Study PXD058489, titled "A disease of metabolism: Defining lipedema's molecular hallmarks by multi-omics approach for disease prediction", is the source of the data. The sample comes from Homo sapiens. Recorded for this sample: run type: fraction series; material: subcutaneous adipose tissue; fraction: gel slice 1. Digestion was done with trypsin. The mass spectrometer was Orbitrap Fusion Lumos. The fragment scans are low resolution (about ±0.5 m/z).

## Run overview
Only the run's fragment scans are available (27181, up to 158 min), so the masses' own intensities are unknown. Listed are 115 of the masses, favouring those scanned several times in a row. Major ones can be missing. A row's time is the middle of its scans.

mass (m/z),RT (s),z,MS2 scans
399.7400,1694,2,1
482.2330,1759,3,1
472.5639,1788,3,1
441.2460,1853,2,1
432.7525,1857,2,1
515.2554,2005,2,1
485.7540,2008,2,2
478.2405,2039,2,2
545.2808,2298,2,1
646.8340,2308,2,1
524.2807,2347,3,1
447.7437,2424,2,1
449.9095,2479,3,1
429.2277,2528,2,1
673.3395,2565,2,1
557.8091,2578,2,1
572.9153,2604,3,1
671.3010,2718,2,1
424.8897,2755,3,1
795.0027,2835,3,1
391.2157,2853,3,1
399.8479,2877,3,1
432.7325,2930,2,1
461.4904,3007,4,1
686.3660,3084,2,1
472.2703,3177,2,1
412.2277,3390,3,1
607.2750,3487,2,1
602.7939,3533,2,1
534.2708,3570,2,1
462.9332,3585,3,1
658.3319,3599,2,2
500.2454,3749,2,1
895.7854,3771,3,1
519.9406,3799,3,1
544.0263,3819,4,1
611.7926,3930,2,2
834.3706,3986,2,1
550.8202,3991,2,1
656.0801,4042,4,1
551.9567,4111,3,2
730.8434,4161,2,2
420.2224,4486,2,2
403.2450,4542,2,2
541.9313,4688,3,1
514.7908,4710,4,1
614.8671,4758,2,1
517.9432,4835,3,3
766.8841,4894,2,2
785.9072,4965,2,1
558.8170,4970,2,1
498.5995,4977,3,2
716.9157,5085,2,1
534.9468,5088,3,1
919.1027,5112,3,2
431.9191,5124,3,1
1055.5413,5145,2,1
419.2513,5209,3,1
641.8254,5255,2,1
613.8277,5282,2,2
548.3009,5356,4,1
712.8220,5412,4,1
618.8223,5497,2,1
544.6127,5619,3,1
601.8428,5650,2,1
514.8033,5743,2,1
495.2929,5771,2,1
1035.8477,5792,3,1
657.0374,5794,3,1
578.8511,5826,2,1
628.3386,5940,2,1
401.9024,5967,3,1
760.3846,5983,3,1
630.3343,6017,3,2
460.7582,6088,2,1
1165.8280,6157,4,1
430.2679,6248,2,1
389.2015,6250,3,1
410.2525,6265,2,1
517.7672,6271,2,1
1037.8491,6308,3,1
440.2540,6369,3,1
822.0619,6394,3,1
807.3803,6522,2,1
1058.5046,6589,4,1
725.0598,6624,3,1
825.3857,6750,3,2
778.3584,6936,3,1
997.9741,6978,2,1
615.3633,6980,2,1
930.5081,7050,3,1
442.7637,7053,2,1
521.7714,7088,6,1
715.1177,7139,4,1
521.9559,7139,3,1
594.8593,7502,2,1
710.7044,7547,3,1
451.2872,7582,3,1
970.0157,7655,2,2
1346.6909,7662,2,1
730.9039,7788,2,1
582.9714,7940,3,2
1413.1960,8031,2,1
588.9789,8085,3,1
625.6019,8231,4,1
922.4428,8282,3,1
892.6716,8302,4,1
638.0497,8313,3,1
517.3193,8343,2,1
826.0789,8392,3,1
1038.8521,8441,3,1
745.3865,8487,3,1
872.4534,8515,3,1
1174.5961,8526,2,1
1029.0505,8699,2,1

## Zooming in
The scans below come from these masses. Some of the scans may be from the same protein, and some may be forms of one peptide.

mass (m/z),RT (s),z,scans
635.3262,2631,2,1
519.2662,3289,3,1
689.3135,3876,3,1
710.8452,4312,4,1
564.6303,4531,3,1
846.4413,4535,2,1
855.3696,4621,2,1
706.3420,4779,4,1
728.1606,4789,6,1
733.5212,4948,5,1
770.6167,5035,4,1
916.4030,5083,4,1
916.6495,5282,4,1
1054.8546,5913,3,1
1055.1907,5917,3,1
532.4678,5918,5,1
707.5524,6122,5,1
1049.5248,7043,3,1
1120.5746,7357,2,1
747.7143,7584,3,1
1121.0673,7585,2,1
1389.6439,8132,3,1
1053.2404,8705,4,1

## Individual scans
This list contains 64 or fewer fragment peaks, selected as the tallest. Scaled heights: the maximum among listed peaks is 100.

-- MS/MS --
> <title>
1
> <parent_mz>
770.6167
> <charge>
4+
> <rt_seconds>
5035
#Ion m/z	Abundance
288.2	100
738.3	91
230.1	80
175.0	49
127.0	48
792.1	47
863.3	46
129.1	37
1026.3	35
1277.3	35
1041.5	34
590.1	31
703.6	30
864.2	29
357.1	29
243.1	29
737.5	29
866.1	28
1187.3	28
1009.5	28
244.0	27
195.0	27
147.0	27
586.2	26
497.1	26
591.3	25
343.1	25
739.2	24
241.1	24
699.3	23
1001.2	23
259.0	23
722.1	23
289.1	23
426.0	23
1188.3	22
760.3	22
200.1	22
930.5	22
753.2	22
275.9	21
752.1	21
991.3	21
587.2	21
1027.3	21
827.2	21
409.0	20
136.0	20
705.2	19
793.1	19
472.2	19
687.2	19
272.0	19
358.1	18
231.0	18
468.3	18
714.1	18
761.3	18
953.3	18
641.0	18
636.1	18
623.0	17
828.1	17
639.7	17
Assignments:
| m/z | ion |
|---|---|
| 175.0 | y1 +R |
| 275.9 | y2 +T |
| 590.1 | y5 +NVT |
| 705.2 | y6 +D |
| 792.1 | y7 +S |
| 863.3 | y8 +A |
| 1026.3 | y9 +Y |
| 1277.3 | y12 +GGH |
| 703.6 | y13(2+) +E |
| 760.3 | y14(2+) +I |
| 991.3 | y18(2+) |
| 1041.5 | y19(2+) +T |
| 230.1 | b2 +TQ |
| 343.1 | b3 +L |
| 472.2 | b4 +E |
| 586.2 | b5 +N |
| 699.3 | b6 +I |
| 827.2 | b7 +Q |
| 930.5 | b16(2+) |
| 259.0 | y2-NH3 |
| 687.2 | y6-H2O |
| 136.0 | imm(Y) |
| 793.1 | y7 isotope |
| 864.2 | y8 isotope |
Peptide: TQLENIQK(carb)TGQEM(ox)IEGGHYASDNVTTR [very likely]
Source protein: Spectrin alpha chain, erythrocytic 1 (SPTA1, P02549)

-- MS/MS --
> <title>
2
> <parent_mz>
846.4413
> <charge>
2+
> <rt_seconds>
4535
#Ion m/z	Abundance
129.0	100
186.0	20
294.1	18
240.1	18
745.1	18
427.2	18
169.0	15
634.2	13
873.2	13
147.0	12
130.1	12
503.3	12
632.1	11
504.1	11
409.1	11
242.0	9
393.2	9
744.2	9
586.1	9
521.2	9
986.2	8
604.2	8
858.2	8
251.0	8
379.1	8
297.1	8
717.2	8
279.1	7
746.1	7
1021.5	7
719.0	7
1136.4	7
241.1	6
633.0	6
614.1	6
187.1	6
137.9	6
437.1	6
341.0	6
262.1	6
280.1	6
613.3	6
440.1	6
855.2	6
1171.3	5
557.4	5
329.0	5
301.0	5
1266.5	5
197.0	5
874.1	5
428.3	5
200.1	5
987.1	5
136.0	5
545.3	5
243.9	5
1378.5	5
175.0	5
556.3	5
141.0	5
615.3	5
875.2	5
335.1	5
Assignments:
| m/z | ion |
|---|---|
| 147.0 | y1 +K |
| 294.1 | y2 +F |
| 393.2 | y3 +V |
| 521.2 | y4 +Q |
| 634.2 | y5 +L |
| 1021.5 | y8 +SYH |
| 1136.4 | y9 +D |
| 186.0 | b2 +GQ |
| 427.2 | b4 +KL |
| 556.3 | b5 +E |
| 586.1 | b10(2+) |
| 129.0 | y1-H2O |
| 503.3 | y4-H2O |
| 169.0 | b2-NH3 |
| 297.1 | b3-NH3 |
| 409.1 | b4-H2O |
| 136.0 | imm(Y) |
| 428.3 | b4 isotope |
Peptide: GQKLEDSYHLQVFK [near certain]
Source protein: Spectrin alpha chain, erythrocytic 1 (SPTA1, P02549)

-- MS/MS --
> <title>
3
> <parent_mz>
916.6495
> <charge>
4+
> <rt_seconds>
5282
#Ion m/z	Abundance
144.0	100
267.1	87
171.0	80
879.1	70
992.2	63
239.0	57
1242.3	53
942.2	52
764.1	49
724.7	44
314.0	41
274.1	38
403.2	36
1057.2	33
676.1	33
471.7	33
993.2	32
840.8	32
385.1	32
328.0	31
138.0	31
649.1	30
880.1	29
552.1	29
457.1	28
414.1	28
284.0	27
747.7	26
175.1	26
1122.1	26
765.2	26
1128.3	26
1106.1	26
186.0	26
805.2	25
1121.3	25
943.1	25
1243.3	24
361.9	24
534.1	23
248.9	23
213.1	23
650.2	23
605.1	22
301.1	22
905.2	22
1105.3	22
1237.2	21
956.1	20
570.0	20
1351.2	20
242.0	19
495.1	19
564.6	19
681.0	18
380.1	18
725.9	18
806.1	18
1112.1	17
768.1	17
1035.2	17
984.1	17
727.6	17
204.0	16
Assignments:
| m/z | ion |
|---|---|
| 175.1 | y1 +R |
| 274.1 | y2 +V |
| 403.2 | y3 +E |
| 605.1 | y5 +SD |
| 676.1 | y6 +A |
| 805.2 | y7 +E |
| 942.2 | y8 +H |
| 471.7 | y8(2+) |
| 1057.2 | y9 +N(deam) |
| 1128.3 | y10 +A |
| 564.6 | y10(2+) |
| 1242.3 | y11 +N |
| 267.1 | b2 +HE |
| 380.1 | b3 +I |
| 495.1 | b4 +D |
| 905.2 | b15(2+) |
| 1105.3 | b19(2+) |
| 248.9 | b2-H2O |
| 361.9 | b3-H2O |
| 239.0 | a2 |
| 984.1 | b17(2+) or y18-H2O(2+) |
| 943.1 | y8 isotope |
| 1243.3 | y11 isotope |
Peptide: HEIDSYDDRFQSADETGQDLVNAN(deam)HEASDEVR [very likely]
Source protein: Spectrin alpha chain, erythrocytic 1 (SPTA1, P02549)

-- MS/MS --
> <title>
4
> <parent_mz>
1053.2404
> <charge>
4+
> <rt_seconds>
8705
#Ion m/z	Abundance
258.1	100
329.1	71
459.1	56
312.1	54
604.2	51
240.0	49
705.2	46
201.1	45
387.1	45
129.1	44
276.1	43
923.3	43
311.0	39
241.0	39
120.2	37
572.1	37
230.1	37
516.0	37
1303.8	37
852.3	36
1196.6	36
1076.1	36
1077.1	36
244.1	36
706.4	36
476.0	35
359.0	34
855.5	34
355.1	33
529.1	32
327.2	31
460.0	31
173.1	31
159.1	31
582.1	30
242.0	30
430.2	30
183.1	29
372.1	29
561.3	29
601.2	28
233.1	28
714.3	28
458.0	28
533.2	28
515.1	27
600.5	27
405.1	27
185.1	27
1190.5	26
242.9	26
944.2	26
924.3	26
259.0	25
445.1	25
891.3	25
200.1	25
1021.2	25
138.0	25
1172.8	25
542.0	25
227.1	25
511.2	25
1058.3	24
Assignments: no ion series assigned
Peptide: no confident match

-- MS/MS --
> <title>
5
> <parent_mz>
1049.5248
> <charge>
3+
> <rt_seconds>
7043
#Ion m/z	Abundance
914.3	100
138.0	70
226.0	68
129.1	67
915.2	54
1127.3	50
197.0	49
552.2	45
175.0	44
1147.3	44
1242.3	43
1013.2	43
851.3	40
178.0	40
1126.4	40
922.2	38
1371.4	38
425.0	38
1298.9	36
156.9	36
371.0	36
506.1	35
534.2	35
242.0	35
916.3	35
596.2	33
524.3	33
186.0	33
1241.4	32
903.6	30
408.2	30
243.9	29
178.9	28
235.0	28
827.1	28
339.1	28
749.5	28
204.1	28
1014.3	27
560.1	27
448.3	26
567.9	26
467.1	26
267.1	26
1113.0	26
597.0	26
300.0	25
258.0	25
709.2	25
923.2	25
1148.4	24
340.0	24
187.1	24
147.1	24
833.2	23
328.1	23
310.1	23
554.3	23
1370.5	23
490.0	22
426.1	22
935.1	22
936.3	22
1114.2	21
Assignments:
| m/z | ion |
|---|---|
| 175.0 | y1 +R |
| 425.0 | y3 +HI |
| 554.3 | y4 +E |
| 827.1 | y6 +SW |
| 914.3 | y7 +S |
| 1013.2 | y8 +V |
| 1126.4 | y9 +L |
| 1241.4 | y10 +D |
| 1370.5 | y11 +E |
| 1113.0 | y18(2+) |
| 328.1 | b3 +LTL |
| 552.2 | b5 +SH |
| 851.3 | b8 +PSD |
| 922.2 | b9 +A |
| 1147.3 | b11 +PQ |
| 156.9 | y1-H2O |
| 300.0 | a3 |
| 833.2 | b8-H2O or y21(3+) |
| 915.2 | y7 isotope |
| 923.2 | b9 isotope |
| 1014.3 | y8 isotope |
Peptide: LTLSHPSDAPQIQEMKEDLVSSWEHIR [near certain]
Source protein: Spectrin alpha chain, erythrocytic 1 (SPTA1, P02549)

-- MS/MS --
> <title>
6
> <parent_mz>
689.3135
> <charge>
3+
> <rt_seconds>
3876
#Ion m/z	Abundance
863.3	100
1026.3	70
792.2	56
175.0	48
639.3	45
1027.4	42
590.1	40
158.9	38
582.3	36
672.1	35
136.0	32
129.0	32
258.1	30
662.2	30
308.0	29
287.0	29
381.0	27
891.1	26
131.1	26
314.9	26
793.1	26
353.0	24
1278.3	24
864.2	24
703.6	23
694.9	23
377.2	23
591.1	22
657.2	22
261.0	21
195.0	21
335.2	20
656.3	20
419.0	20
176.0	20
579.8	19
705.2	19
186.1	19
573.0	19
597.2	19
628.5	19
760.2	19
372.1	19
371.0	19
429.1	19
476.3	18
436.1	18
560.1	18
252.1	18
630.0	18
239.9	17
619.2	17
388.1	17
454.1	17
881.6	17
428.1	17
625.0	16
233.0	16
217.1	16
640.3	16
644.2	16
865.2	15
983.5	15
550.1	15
Relative to scan 1, this peptide measures about 1013.52 Da lighter. Recurring here: scan 1's y1, y5, y6, y7, y8, y9, y13(2+) and y14(2+).
Assignments:
| m/z | ion |
|---|---|
| 175.0 | y1 +R |
| 377.2 | y3 +TT |
| 476.3 | y4 +V |
| 590.1 | y5 +N |
| 705.2 | y6 +D |
| 353.0 | y6(2+) |
| 792.2 | y7 +S |
| 863.3 | y8 +A |
| 1026.3 | y9 +Y |
| 582.3 | y10(2+) +H |
| 639.3 | y12(2+) +GG |
| 703.6 | y13(2+) +E |
| 760.2 | y14(2+) +I |
| 158.9 | b2 +TG |
| 287.0 | b3 +Q |
| 672.1 | b13-H2O(2+) |
| 388.1 | a4 |
| 136.0 | imm(Y) |
| 793.1 | y7 isotope |
| 864.2 | y8 isotope |
| 1027.4 | y9 isotope |
Peptide: TGQEMIEGGHYASDNVTTR [near certain]
Source protein: Spectrin alpha chain, erythrocytic 1 (SPTA1, P02549)

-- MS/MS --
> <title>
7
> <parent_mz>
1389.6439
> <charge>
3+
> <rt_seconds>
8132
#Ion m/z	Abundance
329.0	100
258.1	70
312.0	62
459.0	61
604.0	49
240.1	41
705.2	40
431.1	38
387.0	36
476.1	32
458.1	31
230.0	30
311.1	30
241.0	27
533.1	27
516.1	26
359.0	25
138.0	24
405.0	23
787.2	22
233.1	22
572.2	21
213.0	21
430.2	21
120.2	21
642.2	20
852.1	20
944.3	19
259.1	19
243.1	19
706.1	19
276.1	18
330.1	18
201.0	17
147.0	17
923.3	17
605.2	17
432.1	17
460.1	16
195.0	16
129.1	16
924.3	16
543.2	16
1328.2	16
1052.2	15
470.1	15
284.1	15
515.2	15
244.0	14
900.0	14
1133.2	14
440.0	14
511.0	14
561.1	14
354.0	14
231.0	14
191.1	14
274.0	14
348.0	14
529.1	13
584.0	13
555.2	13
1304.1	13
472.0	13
Assignments:
| m/z | ion |
|---|---|
| 147.0 | y1 +K |
| 276.1 | y2 +E |
| 405.0 | y3 +E |
| 533.1 | y4 +Q |
| 604.0 | y5 +A |
| 705.2 | y6 +T |
| 852.1 | y7 +F |
| 923.3 | y8 +A |
| 1052.2 | y9 +E |
| 258.1 | b2 +QE |
| 329.0 | b3 +A |
| 476.1 | b4 +F |
| 387.0 | y3-H2O |
| 312.0 | b3-NH3 |
| 458.1 | b4-H2O |
| 459.0 | b4-NH3 |
| 572.2 | b5-NH3 |
| 230.0 | a2 |
| 561.1 | a5 |
| 1304.1 | y23(2+) or y35(3+) |
| 460.1 | b4-NH3 isotope |
| 605.2 | y5 isotope |
| 706.1 | y6 isotope |
Peptide: QEAFLENEDLGNSLGSAEALLQKHEDFEEAFTAQEEK [very likely]
Source protein: Spectrin alpha chain, erythrocytic 1 (SPTA1, P02549)

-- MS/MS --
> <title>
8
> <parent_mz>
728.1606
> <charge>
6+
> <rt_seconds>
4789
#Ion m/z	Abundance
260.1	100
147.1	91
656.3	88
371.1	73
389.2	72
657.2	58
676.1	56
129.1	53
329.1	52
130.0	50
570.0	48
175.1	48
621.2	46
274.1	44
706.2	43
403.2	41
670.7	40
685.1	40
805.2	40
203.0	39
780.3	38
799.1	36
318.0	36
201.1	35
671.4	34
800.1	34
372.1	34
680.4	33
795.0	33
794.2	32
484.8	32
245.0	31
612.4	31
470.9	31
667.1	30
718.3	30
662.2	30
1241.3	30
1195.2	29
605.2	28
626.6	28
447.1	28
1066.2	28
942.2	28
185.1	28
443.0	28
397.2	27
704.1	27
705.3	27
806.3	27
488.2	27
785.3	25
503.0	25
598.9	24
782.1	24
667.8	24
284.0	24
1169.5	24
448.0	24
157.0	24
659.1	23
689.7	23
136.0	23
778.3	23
Assignments:
| m/z | ion |
|---|---|
| 175.1 | y1 +R |
| 274.1 | y2 +V |
| 403.2 | y3 +E |
| 605.2 | y5 +SD |
| 676.1 | y6 +A |
| 805.2 | y7 +E |
| 942.2 | y8 +H |
| 621.2 | y11(2+) +NAN |
| 785.3 | y14(2+) +DLV |
| 662.2 | y18(3+) |
| 484.8 | b7(2+) |
| 598.9 | b9(2+) +ID |
| 157.0 | y1-H2O |
| 136.0 | imm(Y) |
| 806.3 | y7 isotope |
Peptide: HQQHK(carb)HEIDSYDDRFQSADETGQDLVNANHEASDEVR [long shot]
Source protein: Spectrin alpha chain, erythrocytic 1 (SPTA1, P02549), if the peptide is right

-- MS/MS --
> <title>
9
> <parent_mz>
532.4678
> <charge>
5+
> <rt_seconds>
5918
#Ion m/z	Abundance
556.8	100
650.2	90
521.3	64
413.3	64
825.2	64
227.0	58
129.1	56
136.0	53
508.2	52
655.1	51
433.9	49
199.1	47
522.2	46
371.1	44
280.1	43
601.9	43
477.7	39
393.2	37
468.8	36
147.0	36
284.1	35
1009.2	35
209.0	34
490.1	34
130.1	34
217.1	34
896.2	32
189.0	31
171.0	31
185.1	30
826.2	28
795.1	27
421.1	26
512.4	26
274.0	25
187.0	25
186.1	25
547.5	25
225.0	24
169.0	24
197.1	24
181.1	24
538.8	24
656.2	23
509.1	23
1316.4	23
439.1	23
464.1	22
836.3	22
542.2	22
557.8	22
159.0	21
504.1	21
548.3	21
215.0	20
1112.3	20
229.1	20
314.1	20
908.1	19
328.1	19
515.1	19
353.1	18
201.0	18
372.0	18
Assignments:
| m/z | ion |
|---|---|
| 147.0 | y1 +K |
| 284.1 | y2 +H |
| 371.1 | y3 +S |
| 508.2 | y4 +H |
| 655.1 | y5 +F |
| 328.1 | y5(2+) |
| 825.2 | y7 +GL |
| 413.3 | y7(2+) |
| 477.7 | y8(2+) +E |
| 521.3 | y9(2+) +S |
| 1112.3 | y10 +A |
| 556.8 | y10(2+) |
| 227.0 | b2 +EP |
| 439.1 | b4 +VL |
| 314.1 | b6(2+) +TS |
| 129.1 | y1-H2O |
| 353.1 | y3-H2O |
| 209.0 | b2-H2O |
| 421.1 | b4-H2O |
| 199.1 | a2 |
| 136.0 | imm(Y) |
| 509.1 | y4 isotope |
| 656.2 | y5 isotope |
| 826.2 | y7 isotope |
Peptide: EPVLTSEDYGKDLVASEGLFHSHK [near certain]
Source protein: Spectrin alpha chain, erythrocytic 1 (SPTA1, P02549)

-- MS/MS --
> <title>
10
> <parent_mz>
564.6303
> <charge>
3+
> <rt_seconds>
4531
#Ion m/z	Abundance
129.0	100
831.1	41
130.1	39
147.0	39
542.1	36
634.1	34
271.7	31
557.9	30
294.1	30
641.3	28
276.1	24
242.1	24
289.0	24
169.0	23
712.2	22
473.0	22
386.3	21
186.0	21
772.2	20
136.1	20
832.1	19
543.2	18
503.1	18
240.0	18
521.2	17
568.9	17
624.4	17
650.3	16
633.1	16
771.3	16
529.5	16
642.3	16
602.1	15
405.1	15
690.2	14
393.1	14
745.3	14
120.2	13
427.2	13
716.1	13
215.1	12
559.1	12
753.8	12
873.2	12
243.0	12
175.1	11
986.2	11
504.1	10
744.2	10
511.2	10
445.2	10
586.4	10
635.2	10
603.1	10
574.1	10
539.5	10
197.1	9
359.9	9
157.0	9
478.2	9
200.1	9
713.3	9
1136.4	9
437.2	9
Same neutral mass as scan 2, at another charge and at about the same time. Shared peaks include that scan's b2, b4, b10(2+), y1, y2, y3, y4 and y5.
Assignments:
| m/z | ion |
|---|---|
| 147.0 | y1 +K |
| 294.1 | y2 +F |
| 393.1 | y3 +V |
| 197.1 | y3(2+) |
| 521.2 | y4 +Q |
| 634.1 | y5 +L |
| 771.3 | y6 +H |
| 386.3 | y6(2+) |
| 511.2 | y8(2+) +SY |
| 568.9 | y9(2+) +D |
| 690.2 | y11(2+) +LE |
| 753.8 | y12(2+) +K |
| 186.0 | b2 +GQ |
| 427.2 | b4 +KL |
| 586.4 | b10(2+) |
| 650.3 | b11(2+) +Q |
| 129.0 | y1-H2O |
| 276.1 | y2-H2O |
| 169.0 | b2-NH3 |
| 641.3 | b11-H2O(2+) |
| 136.1 | imm(Y) |
| 635.2 | y5 isotope |
Peptide: GQKLEDSYHLQVFK [near certain]
Source protein: Spectrin alpha chain, erythrocytic 1 (SPTA1, P02549)

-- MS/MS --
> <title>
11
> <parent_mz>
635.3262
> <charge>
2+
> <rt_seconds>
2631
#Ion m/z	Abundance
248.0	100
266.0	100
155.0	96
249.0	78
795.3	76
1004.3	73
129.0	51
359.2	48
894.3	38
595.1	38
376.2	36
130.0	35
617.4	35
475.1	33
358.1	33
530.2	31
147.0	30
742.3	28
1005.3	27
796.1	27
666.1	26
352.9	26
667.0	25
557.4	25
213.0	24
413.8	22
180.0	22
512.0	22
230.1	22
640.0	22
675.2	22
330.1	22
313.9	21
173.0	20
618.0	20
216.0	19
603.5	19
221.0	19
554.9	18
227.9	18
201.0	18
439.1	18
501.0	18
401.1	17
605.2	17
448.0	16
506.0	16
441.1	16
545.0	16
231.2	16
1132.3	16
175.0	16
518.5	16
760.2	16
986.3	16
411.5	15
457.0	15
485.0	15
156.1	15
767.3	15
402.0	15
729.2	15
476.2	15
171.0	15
Assignments:
| m/z | ion |
|---|---|
| 147.0 | y1 +K |
| 248.0 | y2 +T |
| 376.2 | y3 +Q |
| 475.1 | y4 +V |
| 675.2 | y6 +AE |
| 1004.3 | y9 +SLE |
| 1132.3 | y10 +Q |
| 266.0 | b2 +HQ |
| 352.9 | b3 +S |
| 595.1 | b5 +LE |
| 666.1 | b6 +A |
| 795.3 | b7 +E |
| 894.3 | b8 +V |
| 129.0 | y1-H2O |
| 796.1 | b7 isotope |
Peptide: HQSLEAEVQTK [near certain]
Source protein: Spectrin alpha chain, erythrocytic 1 (SPTA1, P02549)

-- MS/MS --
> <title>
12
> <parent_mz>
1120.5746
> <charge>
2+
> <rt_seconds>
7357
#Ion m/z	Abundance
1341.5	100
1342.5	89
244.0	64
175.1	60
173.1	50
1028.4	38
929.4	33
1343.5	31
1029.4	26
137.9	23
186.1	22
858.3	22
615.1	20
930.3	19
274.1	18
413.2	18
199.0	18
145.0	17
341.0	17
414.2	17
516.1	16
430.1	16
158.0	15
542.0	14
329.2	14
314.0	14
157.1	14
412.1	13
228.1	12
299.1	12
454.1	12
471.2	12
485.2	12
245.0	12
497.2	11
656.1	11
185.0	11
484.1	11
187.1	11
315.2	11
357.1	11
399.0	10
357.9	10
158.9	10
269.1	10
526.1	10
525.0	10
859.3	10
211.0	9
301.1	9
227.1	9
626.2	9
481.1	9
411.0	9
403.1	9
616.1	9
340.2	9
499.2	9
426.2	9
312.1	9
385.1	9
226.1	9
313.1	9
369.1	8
Assignments:
| m/z | ion |
|---|---|
| 175.1 | y1 +R |
| 403.1 | y3 +LD |
| 516.1 | y4 +L |
| 615.1 | y5 +V |
| 858.3 | y8 +GGE |
| 929.4 | y9 +A |
| 1028.4 | y10 +V |
| 1341.5 | y13 +PTD |
| 173.1 | b2 +TA |
| 244.0 | b3 +A |
| 357.1 | b4 +I |
| 471.2 | b5 +N |
| 542.0 | b6 +A |
| 158.0 | y1-NH3 |
| 385.1 | y3-H2O |
| 499.2 | y4-NH3 |
| 454.1 | b5-NH3 |
| 525.0 | b6-NH3 |
| 145.0 | a2 |
| 616.1 | y5 isotope |
| 859.3 | y8 isotope |
| 930.3 | y9 isotope |
| 1029.4 | y10 isotope |
| 1342.5 | y13 isotope |
Peptide: TAAINADELPTDVAGGEVLLDR [near certain]
Source protein: Spectrin alpha chain, erythrocytic 1 (SPTA1, P02549)

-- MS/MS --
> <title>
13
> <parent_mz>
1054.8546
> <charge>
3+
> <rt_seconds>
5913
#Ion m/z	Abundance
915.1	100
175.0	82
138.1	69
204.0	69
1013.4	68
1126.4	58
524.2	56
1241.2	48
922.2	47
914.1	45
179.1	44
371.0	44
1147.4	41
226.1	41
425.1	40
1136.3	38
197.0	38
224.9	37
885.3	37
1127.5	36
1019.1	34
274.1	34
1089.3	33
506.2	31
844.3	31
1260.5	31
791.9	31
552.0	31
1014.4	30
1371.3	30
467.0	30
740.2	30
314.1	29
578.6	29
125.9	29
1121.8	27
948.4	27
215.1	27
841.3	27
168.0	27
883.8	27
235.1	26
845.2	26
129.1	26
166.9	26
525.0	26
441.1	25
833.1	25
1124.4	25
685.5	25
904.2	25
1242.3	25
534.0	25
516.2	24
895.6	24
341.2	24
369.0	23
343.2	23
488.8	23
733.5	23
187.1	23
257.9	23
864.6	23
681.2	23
Against scan 5, the neutral mass is about 15.99 Da heavier. The peaks in common include that scan's b9, b11, y1, y3, y7, y8, y9 and y10.
Assignments:
| m/z | ion |
|---|---|
| 175.0 | y1 +R |
| 425.1 | y3 +HI |
| 740.2 | y5 +WE |
| 914.1 | y7 +SS |
| 1013.4 | y8 +V |
| 1126.4 | y9 +L |
| 1241.2 | y10 +D |
| 215.1 | b2 +LT |
| 552.0 | b5 +LSH |
| 369.0 | b7(2+) +PS |
| 922.2 | b9 +DA |
| 1147.4 | b11 +PQ |
| 1260.5 | b12 +I |
| 534.0 | b5-H2O |
| 904.2 | b9-H2O |
| 187.1 | a2 |
| 685.5 | y11(2+) or b13-H2O(2+) |
| 1019.1 | b18(2+) or b10 |
| 1014.4 | y8 isotope |
| 1127.5 | y9 isotope |
| 1242.3 | y10 isotope |
Peptide: LTLSHPSDAPQIQEM(ox)KEDLVSSWEHIR [near certain]
Source protein: Spectrin alpha chain, erythrocytic 1 (SPTA1, P02549)

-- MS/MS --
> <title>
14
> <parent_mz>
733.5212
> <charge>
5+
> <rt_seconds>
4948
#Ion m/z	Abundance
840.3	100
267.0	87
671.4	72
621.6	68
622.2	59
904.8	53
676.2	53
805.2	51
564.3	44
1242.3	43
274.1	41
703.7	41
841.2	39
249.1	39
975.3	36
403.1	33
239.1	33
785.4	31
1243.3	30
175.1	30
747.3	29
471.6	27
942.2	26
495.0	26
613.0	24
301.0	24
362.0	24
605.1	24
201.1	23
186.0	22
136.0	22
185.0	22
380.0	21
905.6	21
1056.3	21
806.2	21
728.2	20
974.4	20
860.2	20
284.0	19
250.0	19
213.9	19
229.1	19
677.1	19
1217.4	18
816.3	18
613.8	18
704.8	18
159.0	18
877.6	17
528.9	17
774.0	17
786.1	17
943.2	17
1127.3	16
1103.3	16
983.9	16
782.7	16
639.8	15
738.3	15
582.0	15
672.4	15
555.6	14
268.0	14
Same neutral mass as scan 3, at another charge, but 6 min earlier. A modification may sit on another residue here, which would move the fragments between the two sites. The peaks in common include scan 3's y2, y3, y5, y6, y7, y8, y8(2+) and y11.
Assignments:
| m/z | ion |
|---|---|
| 175.1 | y1 +R |
| 274.1 | y2 +V |
| 403.1 | y3 +E |
| 605.1 | y5 +SD |
| 676.2 | y6 +A |
| 805.2 | y7 +E |
| 942.2 | y8 +H |
| 471.6 | y8(2+) |
| 1056.3 | y9 +N |
| 1127.3 | y10 +A |
| 1242.3 | y11 +N(deam) |
| 621.6 | y11(2+) |
| 671.4 | y12(2+) +V |
| 785.4 | y14(2+) +DL |
| 877.6 | y16(2+) +GQ |
| 267.0 | b2 +HE |
| 380.0 | b3 +I |
| 495.0 | b4 +D |
| 582.0 | b5 +S |
| 860.2 | b7 +YD |
| 975.3 | b8 +D |
| 639.8 | b10(2+) +RF |
| 703.7 | b11(2+) +Q |
| 782.7 | b13(2+) +SA |
| 840.3 | b14(2+) +D |
| 904.8 | b15(2+) +E |
| 249.1 | b2-H2O |
| 362.0 | b3-H2O |
| 239.1 | a2 |
| 1103.3 | a9 |
| 747.3 | b12(2+) or y21-H2O(3+) |
| 983.9 | b17(2+) or y18-H2O(2+) |
| 136.0 | imm(Y) |
| 677.1 | y6 isotope |
| 806.2 | y7 isotope |
| 943.2 | y8 isotope |
| 1243.3 | y11 isotope |
Peptide: HEIDSYDDRFQSADETGQDLVN(deam)ANHEASDEVR [very likely]
Source protein: Spectrin alpha chain, erythrocytic 1 (SPTA1, P02549)

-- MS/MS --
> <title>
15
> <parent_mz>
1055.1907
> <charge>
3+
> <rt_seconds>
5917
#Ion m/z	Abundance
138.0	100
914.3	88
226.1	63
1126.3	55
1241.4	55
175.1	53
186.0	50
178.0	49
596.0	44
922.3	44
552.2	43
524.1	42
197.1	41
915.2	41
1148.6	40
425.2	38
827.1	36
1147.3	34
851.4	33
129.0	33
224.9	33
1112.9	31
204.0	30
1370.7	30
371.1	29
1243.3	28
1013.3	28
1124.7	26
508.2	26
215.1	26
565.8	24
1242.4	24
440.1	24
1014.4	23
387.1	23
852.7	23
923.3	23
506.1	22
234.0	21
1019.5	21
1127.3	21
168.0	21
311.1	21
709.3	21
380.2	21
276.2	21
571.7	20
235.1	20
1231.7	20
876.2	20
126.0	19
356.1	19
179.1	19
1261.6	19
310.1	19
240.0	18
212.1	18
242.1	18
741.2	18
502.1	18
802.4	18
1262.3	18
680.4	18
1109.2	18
Assignments:
| m/z | ion |
|---|---|
| 175.1 | y1 +R |
| 425.2 | y3 +HI |
| 827.1 | y6 +SWE |
| 914.3 | y7 +S |
| 1013.3 | y8 +V |
| 1126.3 | y9 +L |
| 1241.4 | y10 +D |
| 1370.7 | y11 +E |
| 215.1 | b2 +LT |
| 552.2 | b5 +LSH |
| 851.4 | b8 +PSD |
| 922.3 | b9 +A |
| 1019.5 | b10 +P |
| 1147.3 | b11 +Q |
| 197.1 | b2-H2O |
| 310.1 | b3-H2O |
| 387.1 | a4 |
| 915.2 | y7 isotope |
| 923.3 | b9 isotope |
| 1127.3 | y9 isotope |
| 1242.4 | y10 isotope |
Peptide: LTLSHPSDAPQIQEM(ox)KEDLVSSWEHIR picked at isotope +1 [near certain]
Source protein: Spectrin alpha chain, erythrocytic 1 (SPTA1, P02549)

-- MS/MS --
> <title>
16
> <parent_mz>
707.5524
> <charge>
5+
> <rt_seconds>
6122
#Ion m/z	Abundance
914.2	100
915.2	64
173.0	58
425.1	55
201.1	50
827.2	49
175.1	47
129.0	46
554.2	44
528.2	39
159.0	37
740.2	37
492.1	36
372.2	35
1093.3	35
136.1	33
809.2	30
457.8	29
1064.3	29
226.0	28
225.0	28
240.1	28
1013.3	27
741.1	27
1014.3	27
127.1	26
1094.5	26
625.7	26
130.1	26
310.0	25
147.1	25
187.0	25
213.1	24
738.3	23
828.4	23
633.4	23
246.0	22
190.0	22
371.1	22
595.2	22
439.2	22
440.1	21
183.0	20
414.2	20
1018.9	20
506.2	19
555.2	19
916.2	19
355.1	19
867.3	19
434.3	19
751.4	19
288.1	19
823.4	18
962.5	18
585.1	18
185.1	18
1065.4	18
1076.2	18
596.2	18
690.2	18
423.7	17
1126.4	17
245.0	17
Assignments: no ion series assigned
Peptide: no reliable match

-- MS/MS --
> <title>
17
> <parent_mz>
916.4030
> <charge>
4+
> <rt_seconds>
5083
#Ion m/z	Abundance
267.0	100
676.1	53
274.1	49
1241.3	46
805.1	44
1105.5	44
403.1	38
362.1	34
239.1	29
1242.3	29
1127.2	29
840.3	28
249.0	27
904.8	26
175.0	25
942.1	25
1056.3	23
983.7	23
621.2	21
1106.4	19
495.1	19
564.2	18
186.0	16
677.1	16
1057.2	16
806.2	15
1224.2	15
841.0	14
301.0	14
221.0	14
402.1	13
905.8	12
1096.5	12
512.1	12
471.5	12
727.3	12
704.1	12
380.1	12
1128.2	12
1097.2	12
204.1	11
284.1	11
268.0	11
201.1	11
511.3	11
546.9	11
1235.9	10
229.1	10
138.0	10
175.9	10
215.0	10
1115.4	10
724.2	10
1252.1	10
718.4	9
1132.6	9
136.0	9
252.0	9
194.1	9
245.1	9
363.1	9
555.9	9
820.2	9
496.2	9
Compared with scan 3, this peptide measures about 0.99 Da lighter. The peaks in common include that scan's b19(2+), y1, y2, y3, y6, y7, y8 and y8(2+).
Assignments:
| m/z | ion |
|---|---|
| 175.0 | y1 +R |
| 274.1 | y2 +V |
| 403.1 | y3 +E |
| 676.1 | y6 +ASD |
| 805.1 | y7 +E |
| 942.1 | y8 +H |
| 471.5 | y8(2+) |
| 1056.3 | y9 +N |
| 1127.2 | y10 +A |
| 1241.3 | y11 +N |
| 621.2 | y11(2+) |
| 267.0 | b2 +HE |
| 380.1 | b3 +I |
| 495.1 | b4 +D |
| 904.8 | b15(2+) |
| 1105.5 | b19(2+) |
| 249.0 | b2-H2O |
| 362.1 | b3-H2O |
| 1096.5 | b19-H2O(2+) |
| 239.1 | a2 or b4-H2O(2+) |
| 564.2 | y10(2+) or b5-H2O |
| 727.3 | y13(2+) or b6-H2O |
| 136.0 | imm(Y) |
| 363.1 | b3-H2O isotope |
| 677.1 | y6 isotope |
| 806.2 | y7 isotope |
| 1057.2 | y9 isotope |
| 1128.2 | y10 isotope |
| 1242.3 | y11 isotope |
Peptide: HEIDSYDDRFQSADETGQDLVNANHEASDEVR [near certain]
Source protein: Spectrin alpha chain, erythrocytic 1 (SPTA1, P02549)

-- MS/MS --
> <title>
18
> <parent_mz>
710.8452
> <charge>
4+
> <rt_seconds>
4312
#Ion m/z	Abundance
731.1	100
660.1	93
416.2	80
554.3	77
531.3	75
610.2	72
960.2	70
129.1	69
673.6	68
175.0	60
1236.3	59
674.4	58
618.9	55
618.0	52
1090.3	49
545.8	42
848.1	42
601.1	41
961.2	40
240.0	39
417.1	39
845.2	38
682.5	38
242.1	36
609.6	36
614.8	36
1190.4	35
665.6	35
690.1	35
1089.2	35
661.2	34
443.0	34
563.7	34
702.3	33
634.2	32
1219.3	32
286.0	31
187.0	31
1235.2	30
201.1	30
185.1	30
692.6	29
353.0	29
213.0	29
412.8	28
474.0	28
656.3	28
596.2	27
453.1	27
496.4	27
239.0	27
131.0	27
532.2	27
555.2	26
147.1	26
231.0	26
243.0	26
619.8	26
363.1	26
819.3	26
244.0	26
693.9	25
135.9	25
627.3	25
Assignments:
| m/z | ion |
|---|---|
| 175.0 | y1 +R |
| 416.2 | y3 +LQ |
| 531.3 | y4 +D |
| 660.1 | y5 +E |
| 731.1 | y6 +A |
| 845.2 | y7 +N |
| 960.2 | y8 +N(deam) |
| 1089.2 | y9 +E |
| 1236.3 | y10 +F |
| 129.1 | b2(2+) +QK |
| 656.3 | b6 |
| 554.3 | b10(2+) |
| 239.0 | b2-H2O |
| 286.0 | a3 |
| 532.2 | y4 isotope |
| 661.2 | y5 isotope |
| 961.2 | y8 isotope |
Peptide: QKGTQLHEANQQLQFEN(deam)NAEDLQR [likely] / QKGTQLHEANQQLQFENN(deam)AEDLQR [long shot]
Source protein: Spectrin alpha chain, erythrocytic 1 (SPTA1, P02549)

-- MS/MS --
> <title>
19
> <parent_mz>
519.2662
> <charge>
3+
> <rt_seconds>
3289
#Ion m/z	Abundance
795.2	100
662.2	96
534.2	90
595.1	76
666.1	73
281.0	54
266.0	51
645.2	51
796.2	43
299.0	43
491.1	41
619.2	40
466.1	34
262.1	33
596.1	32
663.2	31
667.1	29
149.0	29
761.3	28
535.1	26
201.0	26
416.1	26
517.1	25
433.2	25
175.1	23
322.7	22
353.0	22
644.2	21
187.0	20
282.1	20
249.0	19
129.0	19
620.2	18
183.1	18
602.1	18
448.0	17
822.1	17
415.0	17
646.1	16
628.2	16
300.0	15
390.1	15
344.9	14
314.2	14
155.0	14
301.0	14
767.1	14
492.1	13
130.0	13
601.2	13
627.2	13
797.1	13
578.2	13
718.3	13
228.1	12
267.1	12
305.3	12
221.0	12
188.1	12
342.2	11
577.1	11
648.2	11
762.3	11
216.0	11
Against scan 11, this peptide measures about 286.14 Da heavier. Recurring here: that scan's b2, b3, b5, b6 and b7. Moved by the same mass: that scan's y1 to 433.2 (y3 here), y2 to 534.2 (y4 here), y3 to 662.2 (y5 here), y4 to 761.3 (y6 here).
Assignments:
| m/z | ion |
|---|---|
| 175.1 | y1 +R |
| 262.1 | y2 +S |
| 433.2 | y3 +K(carb) |
| 534.2 | y4 +T |
| 662.2 | y5 +Q |
| 761.3 | y6 +V |
| 602.1 | y10(2+) |
| 266.0 | b2 +HQ |
| 353.0 | b3 +S |
| 466.1 | b4 +L |
| 595.1 | b5 +E |
| 666.1 | b6 +A |
| 795.2 | b7 +E |
| 577.1 | b5-H2O |
| 578.2 | b5-NH3 |
| 448.0 | b4-H2O or b8(2+) |
| 648.2 | b11(2+) or b6-H2O |
| 535.1 | y4 isotope |
| 596.1 | b5 isotope |
| 663.2 | y5 isotope |
| 667.1 | b6 isotope |
| 762.3 | y6 isotope |
| 796.2 | b7 isotope |
Peptide: HQSLEAEVQTK(carb)SR [very likely]
Source protein: Spectrin alpha chain, erythrocytic 1 (SPTA1, P02549)

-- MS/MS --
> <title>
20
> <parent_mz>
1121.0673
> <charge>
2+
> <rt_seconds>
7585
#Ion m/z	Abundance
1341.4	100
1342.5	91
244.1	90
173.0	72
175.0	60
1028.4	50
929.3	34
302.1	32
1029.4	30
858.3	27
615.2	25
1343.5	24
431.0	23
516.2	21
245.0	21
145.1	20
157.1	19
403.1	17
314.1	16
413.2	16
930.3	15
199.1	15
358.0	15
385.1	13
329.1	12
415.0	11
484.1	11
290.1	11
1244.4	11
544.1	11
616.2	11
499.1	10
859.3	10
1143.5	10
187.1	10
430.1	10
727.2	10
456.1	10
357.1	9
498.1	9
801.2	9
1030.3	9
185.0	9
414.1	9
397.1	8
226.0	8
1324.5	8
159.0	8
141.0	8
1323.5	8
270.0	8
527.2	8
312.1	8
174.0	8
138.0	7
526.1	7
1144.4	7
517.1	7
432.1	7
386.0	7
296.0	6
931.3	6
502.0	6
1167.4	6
Assignments:
| m/z | ion |
|---|---|
| 175.0 | y1 +R |
| 290.1 | y2 +D |
| 403.1 | y3 +L |
| 516.2 | y4 +L |
| 615.2 | y5 +V |
| 801.2 | y7 +GE |
| 858.3 | y8 +G |
| 929.3 | y9 +A |
| 1028.4 | y10 +V |
| 1143.5 | y11 +D |
| 1244.4 | y12 +T |
| 1341.4 | y13 +P |
| 173.0 | b2 +TA |
| 244.1 | b3 +A |
| 357.1 | b4 +I |
| 385.1 | y3-H2O |
| 498.1 | y4-H2O |
| 499.1 | y4-NH3 |
| 727.2 | y6-NH3 |
| 1323.5 | y13-H2O |
| 1324.5 | y13-NH3 |
| 226.0 | b3-H2O |
| 526.1 | b6-NH3 |
| 145.1 | a2 |
| 329.1 | a4 |
| 517.1 | y4 isotope |
| 616.2 | y5 isotope |
| 859.3 | y8 isotope |
| 930.3 | y9 isotope |
| 1029.4 | y10 isotope |
| 1144.4 | y11 isotope |
| 1342.5 | y13 isotope |
Peptide: TAAIN(deam)ADELPTDVAGGEVLLDR [toss-up]
Source protein: Spectrin alpha chain, erythrocytic 1 (SPTA1, P02549), if the peptide is right

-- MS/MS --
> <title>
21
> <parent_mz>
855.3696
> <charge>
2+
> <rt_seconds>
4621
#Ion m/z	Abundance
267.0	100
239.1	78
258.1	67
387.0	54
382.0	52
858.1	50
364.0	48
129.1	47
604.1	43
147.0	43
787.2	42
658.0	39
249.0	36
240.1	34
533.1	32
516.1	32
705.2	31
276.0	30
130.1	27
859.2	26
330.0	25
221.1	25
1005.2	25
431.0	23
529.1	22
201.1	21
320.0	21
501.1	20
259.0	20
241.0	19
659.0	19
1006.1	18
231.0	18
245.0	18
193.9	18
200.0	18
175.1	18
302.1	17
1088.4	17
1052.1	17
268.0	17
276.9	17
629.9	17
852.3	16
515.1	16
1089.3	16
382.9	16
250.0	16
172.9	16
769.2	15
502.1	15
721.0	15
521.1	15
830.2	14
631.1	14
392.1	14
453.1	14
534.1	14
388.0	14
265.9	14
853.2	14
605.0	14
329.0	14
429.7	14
Compared with scan 7, this peptide measures about 2457.19 Da lighter. Recurring here: that scan's y1, y2, y4, y5, y6 and y7.
Assignments:
| m/z | ion |
|---|---|
| 147.0 | y1 +K |
| 276.0 | y2 +E |
| 533.1 | y4 +QE |
| 604.1 | y5 +A |
| 705.2 | y6 +T |
| 852.3 | y7 +F |
| 267.0 | b2 +HE |
| 382.0 | b3 +D |
| 529.1 | b4 +F |
| 658.0 | b5 +E |
| 787.2 | b6 +E |
| 858.1 | b7 +A |
| 429.7 | b7(2+) |
| 1005.2 | b8 +F |
| 258.1 | y2-H2O |
| 387.0 | y3-H2O |
| 516.1 | y4-NH3 |
| 249.0 | b2-H2O |
| 364.0 | b3-H2O |
| 769.2 | b6-H2O |
| 1088.4 | b9-H2O |
| 239.1 | a2 |
| 501.1 | a4 |
| 830.2 | a7 |
| 382.9 | b3 isotope |
| 388.0 | y3-H2O isotope |
| 534.1 | y4 isotope |
| 605.0 | y5 isotope |
| 659.0 | b5 isotope |
| 859.2 | b7 isotope |
| 1006.1 | b8 isotope |
Peptide: HEDFEEAFTAQEEK [near certain]
Source protein: Spectrin alpha chain, erythrocytic 1 (SPTA1, P02549)

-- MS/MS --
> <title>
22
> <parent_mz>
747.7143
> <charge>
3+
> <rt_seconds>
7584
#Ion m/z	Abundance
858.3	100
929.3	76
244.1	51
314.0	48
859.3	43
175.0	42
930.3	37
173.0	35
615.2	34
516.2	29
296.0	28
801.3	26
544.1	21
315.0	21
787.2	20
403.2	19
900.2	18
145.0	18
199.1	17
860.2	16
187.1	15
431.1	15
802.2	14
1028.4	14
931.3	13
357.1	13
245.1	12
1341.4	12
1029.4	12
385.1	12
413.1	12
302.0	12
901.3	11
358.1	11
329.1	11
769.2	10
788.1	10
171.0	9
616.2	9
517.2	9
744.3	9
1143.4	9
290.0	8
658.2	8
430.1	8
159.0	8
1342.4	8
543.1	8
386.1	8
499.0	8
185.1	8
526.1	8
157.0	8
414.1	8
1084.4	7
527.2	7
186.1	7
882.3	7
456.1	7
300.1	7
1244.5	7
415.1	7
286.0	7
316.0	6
Compared with scan 12, the neutral mass is about 0.99 Da heavier. Shared peaks include scan 12's y1, y3, y4, y5, y8, y9, y10 and y13.
Assignments:
| m/z | ion |
|---|---|
| 175.0 | y1 +R |
| 290.0 | y2 +D |
| 403.2 | y3 +L |
| 516.2 | y4 +L |
| 615.2 | y5 +V |
| 744.3 | y6 +E |
| 801.3 | y7 +G |
| 858.3 | y8 +G |
| 929.3 | y9 +A |
| 1028.4 | y10 +V |
| 1143.4 | y11 +D |
| 1244.5 | y12 +T |
| 1341.4 | y13 +P |
| 173.0 | b2 +TA |
| 244.1 | b3 +A |
| 357.1 | b4 +I |
| 543.1 | b6 +N(deam)A |
| 658.2 | b7 +D |
| 787.2 | b8 +E |
| 900.2 | b9 +L |
| 157.0 | y1-H2O |
| 385.1 | y3-H2O |
| 526.1 | b6-NH3 |
| 769.2 | b8-H2O |
| 882.3 | b9-H2O |
| 145.0 | a2 |
| 329.1 | a4 |
| 517.2 | y4 isotope |
| 616.2 | y5 isotope |
| 788.1 | b8 isotope |
| 802.2 | y7 isotope |
| 859.3 | y8 isotope |
| 901.3 | b9 isotope |
| 930.3 | y9 isotope |
| 1342.4 | y13 isotope |
Peptide: TAAIN(deam)ADELPTDVAGGEVLLDR [very likely]
Source protein: Spectrin alpha chain, erythrocytic 1 (SPTA1, P02549)

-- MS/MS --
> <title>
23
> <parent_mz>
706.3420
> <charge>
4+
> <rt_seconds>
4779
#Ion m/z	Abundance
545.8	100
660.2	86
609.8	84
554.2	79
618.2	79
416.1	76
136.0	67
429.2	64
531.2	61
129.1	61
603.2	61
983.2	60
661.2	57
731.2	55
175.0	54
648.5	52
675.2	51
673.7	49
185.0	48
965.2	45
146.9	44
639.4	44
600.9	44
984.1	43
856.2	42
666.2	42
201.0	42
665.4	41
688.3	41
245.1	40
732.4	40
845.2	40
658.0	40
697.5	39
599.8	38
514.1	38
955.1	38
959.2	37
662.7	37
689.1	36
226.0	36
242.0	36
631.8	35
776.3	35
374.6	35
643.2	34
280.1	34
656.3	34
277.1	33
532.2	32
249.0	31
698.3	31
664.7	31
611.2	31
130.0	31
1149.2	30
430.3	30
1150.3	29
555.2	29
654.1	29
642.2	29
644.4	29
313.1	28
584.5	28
Assignments:
| m/z | ion |
|---|---|
| 175.0 | y1 +R |
| 416.1 | y3 +LQ |
| 531.2 | y4 +D |
| 660.2 | y5 +E |
| 731.2 | y6 +A |
| 845.2 | y7 +N |
| 1149.2 | y19(2+) |
| 639.4 | b6 |
| 776.3 | b7 +H |
| 545.8 | b10(2+) +EAN |
| 609.8 | b11(2+) +Q |
| 673.7 | b12(2+) +Q |
| 642.2 | y5-H2O |
| 654.1 | b17-H2O(3+) |
| 959.2 | y8 or y16(2+) |
Peptide: (pyro)-QKGTQLHEANQQLQFENNAEDLQR [near certain]
Source protein: Spectrin alpha chain, erythrocytic 1 (SPTA1, P02549)

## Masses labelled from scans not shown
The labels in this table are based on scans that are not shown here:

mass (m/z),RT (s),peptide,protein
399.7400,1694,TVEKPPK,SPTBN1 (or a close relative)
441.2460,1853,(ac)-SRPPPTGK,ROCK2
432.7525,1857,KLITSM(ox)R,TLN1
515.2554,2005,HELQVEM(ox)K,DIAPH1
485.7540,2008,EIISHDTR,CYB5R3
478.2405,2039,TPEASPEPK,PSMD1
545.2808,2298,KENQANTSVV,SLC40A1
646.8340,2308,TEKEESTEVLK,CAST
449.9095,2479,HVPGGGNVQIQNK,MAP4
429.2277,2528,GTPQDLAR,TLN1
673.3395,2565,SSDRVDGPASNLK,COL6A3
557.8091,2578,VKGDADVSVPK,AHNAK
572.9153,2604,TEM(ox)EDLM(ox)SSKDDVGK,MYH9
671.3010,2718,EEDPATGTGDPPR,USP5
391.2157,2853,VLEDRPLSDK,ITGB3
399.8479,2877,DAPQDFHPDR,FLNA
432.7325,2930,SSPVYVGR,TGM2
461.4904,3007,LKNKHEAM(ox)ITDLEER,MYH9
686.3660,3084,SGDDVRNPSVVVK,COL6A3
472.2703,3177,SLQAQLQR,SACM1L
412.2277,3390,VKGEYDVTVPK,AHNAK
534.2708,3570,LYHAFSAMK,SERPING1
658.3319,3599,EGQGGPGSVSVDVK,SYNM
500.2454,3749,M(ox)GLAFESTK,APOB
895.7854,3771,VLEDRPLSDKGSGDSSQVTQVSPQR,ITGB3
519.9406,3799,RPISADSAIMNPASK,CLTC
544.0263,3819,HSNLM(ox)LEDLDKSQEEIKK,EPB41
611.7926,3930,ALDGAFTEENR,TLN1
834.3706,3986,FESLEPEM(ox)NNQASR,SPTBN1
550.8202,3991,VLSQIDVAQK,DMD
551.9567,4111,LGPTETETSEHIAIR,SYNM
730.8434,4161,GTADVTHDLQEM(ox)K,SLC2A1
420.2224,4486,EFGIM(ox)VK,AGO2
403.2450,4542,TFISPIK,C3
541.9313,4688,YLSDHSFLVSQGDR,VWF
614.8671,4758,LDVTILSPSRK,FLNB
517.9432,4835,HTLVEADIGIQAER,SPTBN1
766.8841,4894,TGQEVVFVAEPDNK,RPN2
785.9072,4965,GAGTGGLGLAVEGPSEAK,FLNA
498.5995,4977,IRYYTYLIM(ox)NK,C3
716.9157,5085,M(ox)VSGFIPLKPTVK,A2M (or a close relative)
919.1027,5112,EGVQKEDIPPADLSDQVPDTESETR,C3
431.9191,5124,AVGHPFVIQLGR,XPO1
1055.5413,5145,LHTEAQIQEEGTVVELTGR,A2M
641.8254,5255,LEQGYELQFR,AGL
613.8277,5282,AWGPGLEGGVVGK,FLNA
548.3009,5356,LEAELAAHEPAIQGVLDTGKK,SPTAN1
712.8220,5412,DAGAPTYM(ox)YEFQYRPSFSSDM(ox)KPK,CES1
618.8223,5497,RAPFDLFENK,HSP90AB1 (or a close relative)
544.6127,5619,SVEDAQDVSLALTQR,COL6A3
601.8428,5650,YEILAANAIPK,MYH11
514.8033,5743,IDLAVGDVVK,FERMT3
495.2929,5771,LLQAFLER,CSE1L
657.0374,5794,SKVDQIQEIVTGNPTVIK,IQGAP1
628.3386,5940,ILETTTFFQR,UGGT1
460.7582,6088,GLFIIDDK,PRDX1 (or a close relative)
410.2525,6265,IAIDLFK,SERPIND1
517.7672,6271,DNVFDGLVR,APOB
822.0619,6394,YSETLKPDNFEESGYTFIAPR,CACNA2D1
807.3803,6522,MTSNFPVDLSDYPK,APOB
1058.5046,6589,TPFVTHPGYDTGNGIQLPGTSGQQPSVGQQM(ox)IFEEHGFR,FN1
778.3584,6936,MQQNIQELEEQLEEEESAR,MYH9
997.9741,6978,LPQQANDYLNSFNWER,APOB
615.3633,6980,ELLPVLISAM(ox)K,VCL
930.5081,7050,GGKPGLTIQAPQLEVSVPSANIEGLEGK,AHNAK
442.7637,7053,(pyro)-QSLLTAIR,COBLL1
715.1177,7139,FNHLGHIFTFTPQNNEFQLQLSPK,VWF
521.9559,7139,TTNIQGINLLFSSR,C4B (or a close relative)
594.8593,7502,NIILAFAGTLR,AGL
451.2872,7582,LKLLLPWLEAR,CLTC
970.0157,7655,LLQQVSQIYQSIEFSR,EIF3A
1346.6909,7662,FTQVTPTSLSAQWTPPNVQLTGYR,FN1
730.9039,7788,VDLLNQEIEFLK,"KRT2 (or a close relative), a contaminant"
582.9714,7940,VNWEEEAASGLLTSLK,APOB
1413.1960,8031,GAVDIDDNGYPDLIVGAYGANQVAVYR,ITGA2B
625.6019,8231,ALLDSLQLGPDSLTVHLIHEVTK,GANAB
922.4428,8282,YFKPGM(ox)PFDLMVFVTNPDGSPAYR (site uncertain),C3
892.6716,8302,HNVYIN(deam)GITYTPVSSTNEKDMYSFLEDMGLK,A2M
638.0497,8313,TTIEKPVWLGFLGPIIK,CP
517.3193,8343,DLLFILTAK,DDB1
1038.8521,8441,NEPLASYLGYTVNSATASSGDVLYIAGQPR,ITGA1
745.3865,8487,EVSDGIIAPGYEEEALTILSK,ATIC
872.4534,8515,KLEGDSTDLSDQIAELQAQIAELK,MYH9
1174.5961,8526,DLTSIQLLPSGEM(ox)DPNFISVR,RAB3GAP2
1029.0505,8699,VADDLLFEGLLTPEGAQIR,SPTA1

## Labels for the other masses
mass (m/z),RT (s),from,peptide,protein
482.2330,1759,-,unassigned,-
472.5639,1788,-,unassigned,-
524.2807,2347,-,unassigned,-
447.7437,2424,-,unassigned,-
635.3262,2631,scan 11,HQSLEAEVQTK,SPTA1
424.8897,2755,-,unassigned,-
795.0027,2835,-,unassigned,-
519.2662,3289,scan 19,HQSLEAEVQTK(carb)SR,SPTA1
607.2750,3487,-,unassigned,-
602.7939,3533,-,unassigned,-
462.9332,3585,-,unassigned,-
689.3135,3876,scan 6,TGQEMIEGGHYASDNVTTR,SPTA1
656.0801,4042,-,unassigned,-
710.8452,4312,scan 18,QKGTQLHEANQQLQFEN(deam)NAEDLQR (site uncertain),SPTA1
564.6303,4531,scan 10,GQKLEDSYHLQVFK,SPTA1
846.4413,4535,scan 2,GQKLEDSYHLQVFK,SPTA1
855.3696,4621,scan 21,HEDFEEAFTAQEEK,SPTA1
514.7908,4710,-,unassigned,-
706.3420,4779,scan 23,(pyro)-QKGTQLHEANQQLQFENNAEDLQR,SPTA1
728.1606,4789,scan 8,HQQHK(carb)HEIDSYDDRFQSADETGQDLVNANHEASDEVR (only a guess),"SPTA1, if the peptide is right"
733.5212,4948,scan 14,HEIDSYDDRFQSADETGQDLVN(deam)ANHEASDEVR,SPTA1
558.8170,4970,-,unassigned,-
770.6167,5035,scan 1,TQLENIQK(carb)TGQEM(ox)IEGGHYASDNVTTR,SPTA1
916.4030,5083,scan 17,HEIDSYDDRFQSADETGQDLVNANHEASDEVR,SPTA1
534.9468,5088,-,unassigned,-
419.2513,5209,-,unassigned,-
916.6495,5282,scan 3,HEIDSYDDRFQSADETGQDLVNAN(deam)HEASDEVR,SPTA1
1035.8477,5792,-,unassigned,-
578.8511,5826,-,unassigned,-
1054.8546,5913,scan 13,LTLSHPSDAPQIQEM(ox)KEDLVSSWEHIR,SPTA1
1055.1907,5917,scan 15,LTLSHPSDAPQIQEM(ox)KEDLVSSWEHIR picked at isotope +1,SPTA1
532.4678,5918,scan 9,EPVLTSEDYGKDLVASEGLFHSHK,SPTA1
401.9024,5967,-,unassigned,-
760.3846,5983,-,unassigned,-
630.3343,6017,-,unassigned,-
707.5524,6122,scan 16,unassigned,-
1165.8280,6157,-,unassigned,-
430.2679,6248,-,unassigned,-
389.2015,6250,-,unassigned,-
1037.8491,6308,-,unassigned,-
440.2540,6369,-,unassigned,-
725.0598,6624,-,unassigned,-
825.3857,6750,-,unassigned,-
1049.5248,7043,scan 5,LTLSHPSDAPQIQEMKEDLVSSWEHIR,SPTA1
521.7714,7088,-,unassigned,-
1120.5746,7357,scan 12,TAAINADELPTDVAGGEVLLDR,SPTA1
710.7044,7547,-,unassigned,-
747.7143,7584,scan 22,TAAIN(deam)ADELPTDVAGGEVLLDR,SPTA1
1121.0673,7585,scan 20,TAAIN(deam)ADELPTDVAGGEVLLDR (only a guess),"SPTA1, if the peptide is right"
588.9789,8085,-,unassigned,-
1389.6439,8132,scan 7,QEAFLENEDLGNSLGSAEALLQKHEDFEEAFTAQEEK,SPTA1
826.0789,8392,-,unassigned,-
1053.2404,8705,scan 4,unassigned,-

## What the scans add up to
- Scans 1, 2, 3, 5, 6, 7, 9, 10, 11, 12, 13, 14, 15, 17, 18, 19, 21, 22 and 23: 12 peptides of Spectrin alpha chain, erythrocytic 1 (SPTA1, P02549). These scans cover residues 46-59, 94-106, 284-307, 330-356, 390-411, 417-448, 495-531, 635-661 and 678-701 of its 2419 residues. Scans 8 and 20 may belong here too.